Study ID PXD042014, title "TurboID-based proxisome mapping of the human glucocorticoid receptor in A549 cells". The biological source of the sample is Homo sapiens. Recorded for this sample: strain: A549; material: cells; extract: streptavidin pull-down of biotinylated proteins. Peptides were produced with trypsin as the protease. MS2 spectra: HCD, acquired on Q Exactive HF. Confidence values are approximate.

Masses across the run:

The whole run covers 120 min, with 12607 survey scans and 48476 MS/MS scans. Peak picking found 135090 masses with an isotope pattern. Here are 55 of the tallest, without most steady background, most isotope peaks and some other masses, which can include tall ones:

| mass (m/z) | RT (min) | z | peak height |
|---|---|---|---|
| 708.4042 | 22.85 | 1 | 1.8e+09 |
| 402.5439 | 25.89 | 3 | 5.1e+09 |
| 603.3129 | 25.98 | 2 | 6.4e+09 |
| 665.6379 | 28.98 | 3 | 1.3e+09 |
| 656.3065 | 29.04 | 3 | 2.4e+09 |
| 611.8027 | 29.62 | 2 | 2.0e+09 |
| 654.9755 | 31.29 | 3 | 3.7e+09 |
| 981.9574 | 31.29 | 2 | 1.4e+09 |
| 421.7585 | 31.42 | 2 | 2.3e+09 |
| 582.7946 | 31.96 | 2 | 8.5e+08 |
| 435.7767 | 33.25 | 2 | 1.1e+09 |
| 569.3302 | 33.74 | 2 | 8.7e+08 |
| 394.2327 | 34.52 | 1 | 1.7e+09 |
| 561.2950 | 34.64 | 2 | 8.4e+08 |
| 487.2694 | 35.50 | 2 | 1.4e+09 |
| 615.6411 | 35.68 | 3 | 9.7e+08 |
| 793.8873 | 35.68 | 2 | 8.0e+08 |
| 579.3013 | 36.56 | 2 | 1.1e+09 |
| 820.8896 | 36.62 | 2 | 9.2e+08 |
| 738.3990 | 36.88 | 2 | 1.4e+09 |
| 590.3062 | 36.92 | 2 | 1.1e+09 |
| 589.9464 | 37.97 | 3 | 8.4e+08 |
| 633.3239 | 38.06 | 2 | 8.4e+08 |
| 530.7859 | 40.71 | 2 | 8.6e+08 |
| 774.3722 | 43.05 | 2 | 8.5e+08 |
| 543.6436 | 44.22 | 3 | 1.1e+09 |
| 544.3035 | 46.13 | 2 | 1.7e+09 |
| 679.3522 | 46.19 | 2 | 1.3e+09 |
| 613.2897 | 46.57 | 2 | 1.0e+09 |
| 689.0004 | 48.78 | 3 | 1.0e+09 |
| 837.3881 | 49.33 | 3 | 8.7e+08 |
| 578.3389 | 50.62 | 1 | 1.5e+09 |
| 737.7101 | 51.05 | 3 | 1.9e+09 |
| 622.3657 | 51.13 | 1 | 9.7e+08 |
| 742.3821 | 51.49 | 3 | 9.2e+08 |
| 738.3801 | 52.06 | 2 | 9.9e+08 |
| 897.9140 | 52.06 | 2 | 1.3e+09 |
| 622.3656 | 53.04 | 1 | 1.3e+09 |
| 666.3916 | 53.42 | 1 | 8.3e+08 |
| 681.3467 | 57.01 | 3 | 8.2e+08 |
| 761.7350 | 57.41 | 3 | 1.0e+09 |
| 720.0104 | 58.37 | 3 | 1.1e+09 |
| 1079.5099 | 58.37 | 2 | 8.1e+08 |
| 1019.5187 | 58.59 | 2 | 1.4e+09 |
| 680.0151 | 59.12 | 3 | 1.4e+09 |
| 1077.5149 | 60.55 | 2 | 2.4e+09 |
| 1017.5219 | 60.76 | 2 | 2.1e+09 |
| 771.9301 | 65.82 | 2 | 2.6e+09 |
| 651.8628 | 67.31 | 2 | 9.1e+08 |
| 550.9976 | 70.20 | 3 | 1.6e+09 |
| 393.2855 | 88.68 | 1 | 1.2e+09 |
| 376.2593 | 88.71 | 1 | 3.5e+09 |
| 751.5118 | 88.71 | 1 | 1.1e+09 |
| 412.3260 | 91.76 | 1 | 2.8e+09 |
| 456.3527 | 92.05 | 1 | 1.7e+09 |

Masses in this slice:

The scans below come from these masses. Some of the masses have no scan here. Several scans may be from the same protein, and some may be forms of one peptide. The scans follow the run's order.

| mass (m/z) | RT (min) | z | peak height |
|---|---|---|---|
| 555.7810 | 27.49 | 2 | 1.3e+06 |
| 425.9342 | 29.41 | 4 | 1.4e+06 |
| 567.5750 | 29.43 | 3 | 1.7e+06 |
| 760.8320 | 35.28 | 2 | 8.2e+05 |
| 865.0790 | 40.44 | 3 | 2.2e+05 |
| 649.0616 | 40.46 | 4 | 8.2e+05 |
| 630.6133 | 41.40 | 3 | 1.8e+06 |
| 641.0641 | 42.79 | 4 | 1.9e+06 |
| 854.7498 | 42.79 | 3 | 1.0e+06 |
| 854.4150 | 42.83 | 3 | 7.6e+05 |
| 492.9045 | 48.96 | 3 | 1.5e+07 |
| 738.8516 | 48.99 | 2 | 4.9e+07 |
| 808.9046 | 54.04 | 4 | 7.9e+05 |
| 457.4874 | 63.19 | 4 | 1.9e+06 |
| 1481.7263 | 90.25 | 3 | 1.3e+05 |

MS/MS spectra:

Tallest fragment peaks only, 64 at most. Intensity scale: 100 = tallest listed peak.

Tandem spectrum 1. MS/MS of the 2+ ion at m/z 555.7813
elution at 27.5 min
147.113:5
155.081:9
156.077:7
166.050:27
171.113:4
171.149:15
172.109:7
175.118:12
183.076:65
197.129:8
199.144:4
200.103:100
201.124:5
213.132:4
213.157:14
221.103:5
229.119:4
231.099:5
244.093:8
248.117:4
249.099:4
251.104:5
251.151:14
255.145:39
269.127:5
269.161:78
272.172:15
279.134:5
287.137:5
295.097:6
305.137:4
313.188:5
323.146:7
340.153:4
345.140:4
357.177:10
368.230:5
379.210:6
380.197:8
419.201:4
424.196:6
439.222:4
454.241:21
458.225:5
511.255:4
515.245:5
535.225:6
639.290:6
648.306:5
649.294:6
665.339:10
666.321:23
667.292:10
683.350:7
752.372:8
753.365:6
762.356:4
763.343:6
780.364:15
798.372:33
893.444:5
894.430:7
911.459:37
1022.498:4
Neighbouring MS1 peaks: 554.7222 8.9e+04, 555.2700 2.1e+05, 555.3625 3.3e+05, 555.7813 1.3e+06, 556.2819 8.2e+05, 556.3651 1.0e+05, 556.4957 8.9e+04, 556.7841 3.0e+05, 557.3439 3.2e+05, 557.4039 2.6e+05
Candidates: {"AQLDQTGQHL": "99%"}
Protein: Transducin beta-like protein 3 (TBL3, Q12788)
Peak assignments: {"200.103": "b2", "269.161": "y2", "183.076": "b2-17", "911.459": "y8", "798.372": "y7", "666.321": "y6-17", "454.241": "y4", "780.364": "y7-18", "251.151": "y2-18", "665.339": "y6-18", "357.177": "int(QLD)", "380.197": "y3-17", "244.093": "int(DQ)", "894.430": "y8-17", "683.350": "y6", "172.109": "a2", "323.146": "int(GQH)", "379.210": "y3-18", "424.196": "int(TGQH)", "287.137": "int(QTG)", "201.124": "int(LD-28)", "313.188": "b3", "893.444": "y8-18", "458.225": "int(LDQT)", "1022.498": "y9-17", "229.119": "int(LD)", "345.140": "int(DQT)", "511.255": "y9-18^2"}

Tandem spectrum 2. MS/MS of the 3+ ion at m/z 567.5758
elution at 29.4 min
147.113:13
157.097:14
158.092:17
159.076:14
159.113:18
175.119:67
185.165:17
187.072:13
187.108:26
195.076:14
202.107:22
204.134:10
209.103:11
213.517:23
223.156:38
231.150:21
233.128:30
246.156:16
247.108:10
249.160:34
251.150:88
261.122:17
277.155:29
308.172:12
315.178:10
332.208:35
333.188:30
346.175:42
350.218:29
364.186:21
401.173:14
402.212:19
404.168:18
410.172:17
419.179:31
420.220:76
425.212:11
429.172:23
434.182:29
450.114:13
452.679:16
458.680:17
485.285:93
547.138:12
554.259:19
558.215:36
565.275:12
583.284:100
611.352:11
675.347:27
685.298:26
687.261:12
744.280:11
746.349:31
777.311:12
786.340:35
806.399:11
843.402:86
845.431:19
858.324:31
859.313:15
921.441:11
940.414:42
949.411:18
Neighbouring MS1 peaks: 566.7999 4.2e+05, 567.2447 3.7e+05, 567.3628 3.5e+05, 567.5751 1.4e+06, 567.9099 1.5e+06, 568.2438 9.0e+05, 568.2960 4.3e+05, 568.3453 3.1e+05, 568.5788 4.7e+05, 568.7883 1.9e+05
Candidates: {"KFEEEGNPYYSSAR, carrying an aluminium ion in place of three protons (+23.958 Da) at an undetermined site": "90%"}
Protein: Methylcrotonoyl-CoA carboxylase beta chain, mitochondrial (MCCC2, Q9HCC0)
Peak assignments: {"583.284": "y5", "843.402": "y7", "420.220": "y4", "175.119": "y1", "940.414": "y8-17", "558.215": "b4", "746.349": "y6", "858.324": "b7", "333.188": "y3", "429.172": "b3", "402.212": "y4-18", "158.092": "y1-17", "246.156": "y2", "401.173": "a3", "565.275": "y5-18", "687.261": "b5", "744.280": "b6", "315.178": "y3-18"}

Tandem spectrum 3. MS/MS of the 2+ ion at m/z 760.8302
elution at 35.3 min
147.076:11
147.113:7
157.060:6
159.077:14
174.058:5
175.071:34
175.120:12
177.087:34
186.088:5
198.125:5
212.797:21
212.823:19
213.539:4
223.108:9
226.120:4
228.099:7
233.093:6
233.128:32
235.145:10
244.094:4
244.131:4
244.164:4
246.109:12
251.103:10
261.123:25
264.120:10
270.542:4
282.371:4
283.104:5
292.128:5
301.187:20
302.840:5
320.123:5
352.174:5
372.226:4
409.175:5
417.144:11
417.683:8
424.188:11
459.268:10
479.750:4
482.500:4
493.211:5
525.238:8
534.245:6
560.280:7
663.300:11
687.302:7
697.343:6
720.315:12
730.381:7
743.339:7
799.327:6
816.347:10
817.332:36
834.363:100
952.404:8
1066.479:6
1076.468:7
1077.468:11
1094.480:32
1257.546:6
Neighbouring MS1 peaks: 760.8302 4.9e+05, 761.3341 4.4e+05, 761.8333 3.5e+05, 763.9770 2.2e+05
Candidates: {"KFEEEGNPYYSSA": "99%"}
Protein: Methylcrotonoyl-CoA carboxylase beta chain, mitochondrial (MCCC2, Q9HCC0)
Peak assignments: {"834.363": "b7", "817.332": "b7-17", "175.071": "int(SS)", "177.087": "y2", "1094.480": "b9", "233.128": "int(PY-28)", "261.123": "int(PY)", "159.077": "y2-18", "246.109": "y3-18", "720.315": "b6", "424.188": "int(PYY)", "663.300": "b5", "147.076": "int(SS-28)", "264.120": "y3", "251.103": "int(YS)", "816.347": "b7-18", "223.108": "int(YS-28)", "417.683": "b7^2", "687.302": "y6", "1076.468": "b9-18", "157.060": "int(SS-18)", "1257.546": "b10", "233.093": "int(YS-18)", "1066.479": "a9", "409.175": "y4-18"}

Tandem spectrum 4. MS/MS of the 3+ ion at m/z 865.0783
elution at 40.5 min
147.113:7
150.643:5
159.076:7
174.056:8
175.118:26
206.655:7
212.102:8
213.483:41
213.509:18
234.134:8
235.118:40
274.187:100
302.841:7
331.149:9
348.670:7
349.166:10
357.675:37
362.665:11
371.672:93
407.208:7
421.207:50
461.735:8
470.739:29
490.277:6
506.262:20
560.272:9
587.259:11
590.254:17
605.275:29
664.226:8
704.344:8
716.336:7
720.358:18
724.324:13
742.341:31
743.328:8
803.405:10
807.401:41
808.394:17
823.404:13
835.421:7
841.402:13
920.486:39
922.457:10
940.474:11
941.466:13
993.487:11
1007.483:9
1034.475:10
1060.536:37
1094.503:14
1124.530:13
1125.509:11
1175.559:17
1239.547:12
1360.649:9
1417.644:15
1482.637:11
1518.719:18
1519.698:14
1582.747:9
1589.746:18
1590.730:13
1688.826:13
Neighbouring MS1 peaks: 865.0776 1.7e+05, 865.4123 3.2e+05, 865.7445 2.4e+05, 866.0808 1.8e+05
Candidates: {"HPNQQHVVATGGQDGM(ox)LSIW(diox)DVR": "90%"}
Protein: Nucleoporin Nup43 (NUP43, Q8NFH3)
Peak assignments: {"274.187": "y2", "371.672": "b6^2", "421.207": "b7^2", "807.401": "y6", "235.118": "b2", "920.486": "y7", "1060.536": "y9-64", "742.341": "b6", "605.275": "b5", "470.739": "b8^2", "175.118": "y1", "506.262": "b9^2", "720.358": "y5", "1518.719": "y14-64", "1589.746": "y15-64", "590.254": "y4-17", "1175.559": "y10-64", "1094.503": "b20-17^2", "823.404": "b7-18", "724.324": "b6-18", "1124.530": "y9", "1688.826": "y16-64", "841.402": "b7", "1239.547": "y10", "362.665": "b6-18^2", "993.487": "b9-18", "587.259": "b5-18", "940.474": "b8", "349.166": "b3", "922.457": "b8-18", "331.149": "b3-18", "1360.649": "y12-64", "1582.747": "y14", "461.735": "b8-18^2", "704.344": "int(PNQQHV)", "212.102": "int(PN)", "159.076": "int(TG)"}

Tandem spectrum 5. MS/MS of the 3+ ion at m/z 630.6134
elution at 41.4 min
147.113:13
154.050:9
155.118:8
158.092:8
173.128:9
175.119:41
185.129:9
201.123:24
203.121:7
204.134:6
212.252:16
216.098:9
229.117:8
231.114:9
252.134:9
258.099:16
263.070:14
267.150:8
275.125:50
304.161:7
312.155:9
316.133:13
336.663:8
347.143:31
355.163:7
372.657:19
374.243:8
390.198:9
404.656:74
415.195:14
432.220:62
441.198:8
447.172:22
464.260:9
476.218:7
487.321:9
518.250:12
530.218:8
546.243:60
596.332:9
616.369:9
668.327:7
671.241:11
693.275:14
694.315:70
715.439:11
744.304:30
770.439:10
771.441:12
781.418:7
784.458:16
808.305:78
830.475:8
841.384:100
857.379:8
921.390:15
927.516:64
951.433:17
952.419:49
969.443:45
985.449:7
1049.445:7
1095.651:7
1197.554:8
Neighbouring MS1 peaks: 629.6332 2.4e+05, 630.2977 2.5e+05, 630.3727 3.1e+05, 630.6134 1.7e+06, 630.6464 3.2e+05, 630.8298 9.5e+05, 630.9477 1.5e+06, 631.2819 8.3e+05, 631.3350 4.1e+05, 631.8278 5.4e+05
Candidates: {"HHGDVM(ox)DLQFFDQER": "99%"}
Protein: Nucleoporin Nup43 (NUP43, Q8NFH3)
Peak assignments: {"841.384": "y6", "808.305": "b7", "404.656": "b7^2", "694.315": "y5", "432.220": "y3", "546.243": "b5", "275.125": "b2", "952.419": "y7-17", "969.443": "y7", "175.119": "y1", "347.143": "b6^2", "744.304": "b7-64", "201.123": "int(DL-28)", "447.172": "b4", "951.433": "y7-18", "921.390": "b8", "263.070": "int(M(ox)D)", "415.195": "y3-17", "693.275": "b6", "518.250": "a5", "158.092": "y1-17", "1197.554": "y9", "229.117": "int(DL)", "530.218": "y4-17", "304.161": "y2", "1049.445": "b9", "476.218": "y7-18^2", "985.449": "b9-64"}
Probably co-isolated: VSM(ox)PDVELNLK (2+, m/z 630.83): y1 147.113, y3 374.243, y4 487.321, y5 616.369, y6 715.439, y8 927.516

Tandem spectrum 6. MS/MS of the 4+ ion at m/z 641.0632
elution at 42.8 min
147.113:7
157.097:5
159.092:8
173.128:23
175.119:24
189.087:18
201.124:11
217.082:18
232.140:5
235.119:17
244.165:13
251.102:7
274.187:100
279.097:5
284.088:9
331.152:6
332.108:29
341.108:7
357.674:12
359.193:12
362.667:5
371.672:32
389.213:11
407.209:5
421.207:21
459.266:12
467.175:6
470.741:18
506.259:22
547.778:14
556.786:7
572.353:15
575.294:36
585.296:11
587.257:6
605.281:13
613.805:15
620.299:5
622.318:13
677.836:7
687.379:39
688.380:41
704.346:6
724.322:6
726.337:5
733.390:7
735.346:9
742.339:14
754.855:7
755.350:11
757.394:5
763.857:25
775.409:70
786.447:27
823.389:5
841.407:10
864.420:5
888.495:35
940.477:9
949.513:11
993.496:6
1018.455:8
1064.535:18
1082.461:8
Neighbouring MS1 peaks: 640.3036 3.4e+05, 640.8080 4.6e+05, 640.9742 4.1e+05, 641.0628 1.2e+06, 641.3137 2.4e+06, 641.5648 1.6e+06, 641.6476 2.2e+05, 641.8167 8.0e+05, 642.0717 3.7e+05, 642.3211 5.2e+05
Against scan 4, this peptide measures about 31.99 Da lighter. Shared peaks include that scan's b6^2, b7, b7^2, b8, b8^2, b9^2, y1 and y2. Shifted by that mass: that scan's y5 to 688.380, y6 to 775.409, y7 to 888.495.
Candidates: {"HPNQQHVVATGGQDGM(ox)LSIWDVR": "99%"}
Protein: Nucleoporin Nup43 (NUP43, Q8NFH3)
Peak assignments: {"274.187": "y2", "775.409": "y6", "688.380": "y5", "575.294": "y4", "888.495": "y7", "371.672": "b6^2", "763.857": "b15^2", "175.119": "y1", "173.128": "int(LS-28)", "506.259": "b9^2", "421.207": "b7^2", "470.741": "b8^2", "235.119": "b2", "613.805": "b12^2", "742.339": "b6", "547.778": "b10-18^2", "605.281": "b5", "201.124": "int(LS)", "389.213": "y3", "755.350": "b15-17^2", "585.296": "b11^2", "841.407": "b7", "940.477": "b8", "735.346": "b14^2", "159.092": "imm W", "677.836": "b13^2", "754.855": "b15-18^2", "556.786": "b10^2", "993.496": "b9-18", "331.152": "b3-18", "724.322": "b6-18", "704.346": "int(PNQQHV)", "726.337": "b14-18^2", "362.667": "b6-18^2", "823.389": "b7-18", "757.394": "y6-18"}

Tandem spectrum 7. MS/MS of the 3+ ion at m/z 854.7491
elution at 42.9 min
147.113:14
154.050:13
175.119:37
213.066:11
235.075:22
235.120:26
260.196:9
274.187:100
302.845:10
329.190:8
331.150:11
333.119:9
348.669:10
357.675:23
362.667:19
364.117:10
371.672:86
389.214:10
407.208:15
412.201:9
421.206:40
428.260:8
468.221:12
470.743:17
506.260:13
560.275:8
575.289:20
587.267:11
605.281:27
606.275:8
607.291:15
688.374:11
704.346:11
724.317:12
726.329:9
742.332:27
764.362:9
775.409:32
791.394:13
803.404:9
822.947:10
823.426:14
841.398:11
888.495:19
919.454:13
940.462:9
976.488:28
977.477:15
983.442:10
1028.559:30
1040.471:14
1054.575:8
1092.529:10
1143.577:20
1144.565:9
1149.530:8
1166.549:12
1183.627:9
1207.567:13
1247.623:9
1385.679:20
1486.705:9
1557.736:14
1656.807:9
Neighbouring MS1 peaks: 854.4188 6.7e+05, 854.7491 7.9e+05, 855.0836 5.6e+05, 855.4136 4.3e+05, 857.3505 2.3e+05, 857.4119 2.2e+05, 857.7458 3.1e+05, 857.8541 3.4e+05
Candidates: {"HPNQQHVVATGGQDGM(ox)LSIWDVR at M+1": "95%"}
Protein: Nucleoporin Nup43 (NUP43, Q8NFH3)
Peak assignments: {"274.187": "y2", "371.672": "b6^2", "421.206": "b7^2", "175.119": "y1", "775.409": "y6", "605.281": "b5", "742.332": "b6", "235.120": "b2", "1385.679": "y13-64", "1143.577": "y10-64", "575.289": "y4", "888.495": "y7", "362.667": "b6-18^2", "470.743": "b8^2", "1207.567": "y10", "506.260": "b9^2", "468.221": "int(PNQQ)", "724.317": "b6-18", "841.398": "b7", "704.346": "int(PNQQHV)", "688.374": "y5", "587.267": "b5-18", "331.150": "b3-18", "389.214": "y3", "1092.529": "y9", "726.329": "b14-18^2", "412.201": "b7-18^2", "940.462": "b8"}

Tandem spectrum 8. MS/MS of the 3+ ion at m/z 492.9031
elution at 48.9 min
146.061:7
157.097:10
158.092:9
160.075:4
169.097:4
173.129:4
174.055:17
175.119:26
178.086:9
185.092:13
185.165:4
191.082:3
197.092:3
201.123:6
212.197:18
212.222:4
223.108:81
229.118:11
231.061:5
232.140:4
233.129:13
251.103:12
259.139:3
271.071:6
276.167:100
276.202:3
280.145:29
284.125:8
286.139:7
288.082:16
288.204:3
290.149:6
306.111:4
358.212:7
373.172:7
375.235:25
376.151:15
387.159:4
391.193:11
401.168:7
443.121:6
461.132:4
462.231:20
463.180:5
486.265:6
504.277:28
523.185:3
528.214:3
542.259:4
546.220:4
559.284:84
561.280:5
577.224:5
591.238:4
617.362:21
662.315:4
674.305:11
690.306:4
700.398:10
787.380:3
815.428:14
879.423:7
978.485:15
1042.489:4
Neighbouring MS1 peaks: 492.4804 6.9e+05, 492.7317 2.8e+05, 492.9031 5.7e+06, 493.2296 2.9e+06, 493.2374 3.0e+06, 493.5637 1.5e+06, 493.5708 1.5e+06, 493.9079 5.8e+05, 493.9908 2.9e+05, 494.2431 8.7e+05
Candidates: {"VW(kyn)DDGIIDPADTR": "85%"}
Protein: Methylcrotonoyl-CoA carboxylase beta chain, mitochondrial (MCCC2, Q9HCC0)
Peak assignments: {"276.167": "y2", "559.284": "y5", "223.108": "y4-17^2", "280.145": "y5^2", "175.119": "y1", "462.231": "y4", "288.082": "int(DDG)", "229.118": "int(ID)", "674.305": "y6", "391.193": "y3", "158.092": "y1-17", "284.125": "int(DPA)", "401.168": "int(DDGI)", "286.139": "int(DGI)", "290.149": "b2", "201.123": "int(ID-28)", "231.061": "int(DD)", "577.224": "b5", "690.306": "b6", "169.097": "int(PA)", "542.259": "y5-17", "662.315": "a6", "306.111": "int(W(kyn)D)", "259.139": "y2-17"}

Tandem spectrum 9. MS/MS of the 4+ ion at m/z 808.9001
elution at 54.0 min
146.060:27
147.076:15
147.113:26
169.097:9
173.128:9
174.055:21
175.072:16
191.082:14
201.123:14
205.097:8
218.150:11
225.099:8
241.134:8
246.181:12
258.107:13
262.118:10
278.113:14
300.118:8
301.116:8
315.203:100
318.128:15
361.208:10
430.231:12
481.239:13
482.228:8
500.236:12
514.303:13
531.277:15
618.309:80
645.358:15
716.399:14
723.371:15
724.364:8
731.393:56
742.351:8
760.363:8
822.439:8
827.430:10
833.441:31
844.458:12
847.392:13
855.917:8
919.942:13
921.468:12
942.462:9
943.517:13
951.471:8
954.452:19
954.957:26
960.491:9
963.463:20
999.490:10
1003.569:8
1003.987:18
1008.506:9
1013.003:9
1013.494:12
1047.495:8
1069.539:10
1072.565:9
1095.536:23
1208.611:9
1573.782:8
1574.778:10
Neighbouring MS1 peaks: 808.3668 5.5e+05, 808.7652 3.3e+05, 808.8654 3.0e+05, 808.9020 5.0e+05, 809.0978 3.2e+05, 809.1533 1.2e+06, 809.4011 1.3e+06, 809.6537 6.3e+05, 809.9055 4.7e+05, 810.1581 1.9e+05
Candidates: {"SSTFLSHSISNQANVHQSVISSW(kyn)LSTDPAK": "90%"}
Protein: Nucleoporin Nup43 (NUP43, Q8NFH3)
Peak assignments: {"315.203": "y3", "618.309": "y6", "731.393": "y7", "954.957": "b18-17^2", "147.113": "y1", "1095.536": "y10", "963.463": "b18^2", "954.452": "b18-18^2", "1003.987": "b19-18^2", "175.072": "b2", "531.277": "y5", "147.076": "a2", "201.123": "y2-17", "278.113": "int(SW(kyn))", "258.107": "b3-18", "847.392": "b8", "919.942": "b17^2", "430.231": "y4", "921.468": "y8", "218.150": "y2", "1069.539": "b20^2", "1574.778": "b15 isotope", "1008.506": "y9", "960.491": "b9", "1013.003": "b19^2", "942.462": "b9-18", "1208.611": "y11", "169.097": "int(PA)", "742.351": "b7-18", "225.099": "int(SH)", "760.363": "b7", "855.917": "b16^2", "1573.782": "b15", "1047.495": "b10"}

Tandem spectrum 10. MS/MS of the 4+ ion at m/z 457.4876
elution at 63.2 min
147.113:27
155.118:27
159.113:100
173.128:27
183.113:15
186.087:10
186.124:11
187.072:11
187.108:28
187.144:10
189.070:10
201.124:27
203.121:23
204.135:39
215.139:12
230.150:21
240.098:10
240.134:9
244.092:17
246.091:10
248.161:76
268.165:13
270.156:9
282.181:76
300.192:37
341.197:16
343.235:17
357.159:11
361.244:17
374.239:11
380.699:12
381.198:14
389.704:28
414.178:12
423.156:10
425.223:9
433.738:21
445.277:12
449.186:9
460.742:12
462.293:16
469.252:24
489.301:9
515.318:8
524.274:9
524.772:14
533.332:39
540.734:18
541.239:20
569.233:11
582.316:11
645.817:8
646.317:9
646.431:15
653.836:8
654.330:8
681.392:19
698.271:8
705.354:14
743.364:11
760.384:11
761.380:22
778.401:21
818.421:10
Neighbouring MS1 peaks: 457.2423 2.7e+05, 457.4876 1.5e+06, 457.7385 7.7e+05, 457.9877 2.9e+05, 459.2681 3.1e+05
Candidates: {"ISVMGGEQAANVLATITK with an aluminium ion in place of three protons (+23.958 Da); the site is not settled": "40%"}
Protein: Methylcrotonoyl-CoA carboxylase beta chain, mitochondrial (MCCC2, Q9HCC0), if the peptide is right
Peak assignments: {"282.181": "b3-18", "248.161": "y2", "533.332": "y5", "300.192": "b3", "173.128": "a2", "201.124": "b2", "147.113": "y1", "230.150": "y2-18", "361.244": "y3", "343.235": "y3-18", "462.293": "y4", "183.113": "b2-18", "246.091": "int(MGG)", "515.318": "y5-18", "698.271": "b7"}

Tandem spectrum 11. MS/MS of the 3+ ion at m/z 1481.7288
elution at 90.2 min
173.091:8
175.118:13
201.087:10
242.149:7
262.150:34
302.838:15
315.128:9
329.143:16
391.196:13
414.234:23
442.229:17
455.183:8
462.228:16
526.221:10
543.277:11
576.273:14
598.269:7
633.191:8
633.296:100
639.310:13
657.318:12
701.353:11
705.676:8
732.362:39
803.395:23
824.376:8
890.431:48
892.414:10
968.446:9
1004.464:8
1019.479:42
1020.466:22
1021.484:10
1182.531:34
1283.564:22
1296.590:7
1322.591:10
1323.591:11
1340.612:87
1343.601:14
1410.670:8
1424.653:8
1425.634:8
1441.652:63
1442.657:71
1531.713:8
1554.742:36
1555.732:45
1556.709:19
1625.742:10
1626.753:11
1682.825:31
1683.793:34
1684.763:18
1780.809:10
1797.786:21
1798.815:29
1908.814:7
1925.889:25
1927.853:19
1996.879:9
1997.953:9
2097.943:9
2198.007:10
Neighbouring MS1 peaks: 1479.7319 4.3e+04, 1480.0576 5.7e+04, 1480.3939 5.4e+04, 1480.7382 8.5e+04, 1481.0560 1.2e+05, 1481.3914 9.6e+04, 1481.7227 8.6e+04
Candidates: unassigned

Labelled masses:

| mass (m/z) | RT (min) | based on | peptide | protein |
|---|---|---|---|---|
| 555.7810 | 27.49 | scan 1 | AQLDQTGQHL | TBL3 |
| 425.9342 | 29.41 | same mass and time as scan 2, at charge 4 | KFEEEGNPYYSSAR with an aluminium ion in place of three protons (+23.958 Da) (unlocalised) | MCCC2 |
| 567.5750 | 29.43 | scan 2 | KFEEEGNPYYSSAR, carrying an aluminium ion in place of three protons (+23.958 Da) at an undetermined site | MCCC2 |
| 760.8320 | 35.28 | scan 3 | KFEEEGNPYYSSA | MCCC2 |
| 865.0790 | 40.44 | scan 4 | HPNQQHVVATGGQDGM(ox)LSIW(diox)DVR | NUP43 |
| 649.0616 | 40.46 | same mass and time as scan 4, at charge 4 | HPNQQHVVATGGQDGM(ox)LSIW(diox)DVR | NUP43 |
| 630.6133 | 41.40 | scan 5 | HHGDVM(ox)DLQFFDQER | NUP43 |
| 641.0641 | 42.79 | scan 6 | HPNQQHVVATGGQDGM(ox)LSIWDVR | NUP43 |
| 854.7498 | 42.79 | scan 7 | HPNQQHVVATGGQDGM(ox)LSIWDVR at M+1 | NUP43 |
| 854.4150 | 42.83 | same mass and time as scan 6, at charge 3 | HPNQQHVVATGGQDGM(ox)LSIWDVR | NUP43 |
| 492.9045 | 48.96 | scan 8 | VW(kyn)DDGIIDPADTR | MCCC2 |
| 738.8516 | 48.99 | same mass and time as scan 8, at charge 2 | VW(kyn)DDGIIDPADTR | MCCC2 |
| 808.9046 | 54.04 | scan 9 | SSTFLSHSISNQANVHQSVISSW(kyn)LSTDPAK | NUP43 |
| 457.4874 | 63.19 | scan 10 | ISVMGGEQAANVLATITK with an aluminium ion in place of three protons (+23.958 Da); the site is not settled (only a guess) | MCCC2, if the peptide is right |
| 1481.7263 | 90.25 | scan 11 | unlabelled | - |

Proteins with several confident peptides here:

- Scans 2, 3 and 8: 3 peptides of Methylcrotonoyl-CoA carboxylase beta chain, mitochondrial (MCCC2, Q9HCC0). These scans cover residues 512-538 of its 563 residues. Scan 10 may belong here too.
- Scans 4, 5, 6, 7 and 9: 3 peptides of Nucleoporin Nup43 (NUP43, Q8NFH3). These scans cover residues 73-87, 226-248 and 308-337 of its 380 residues.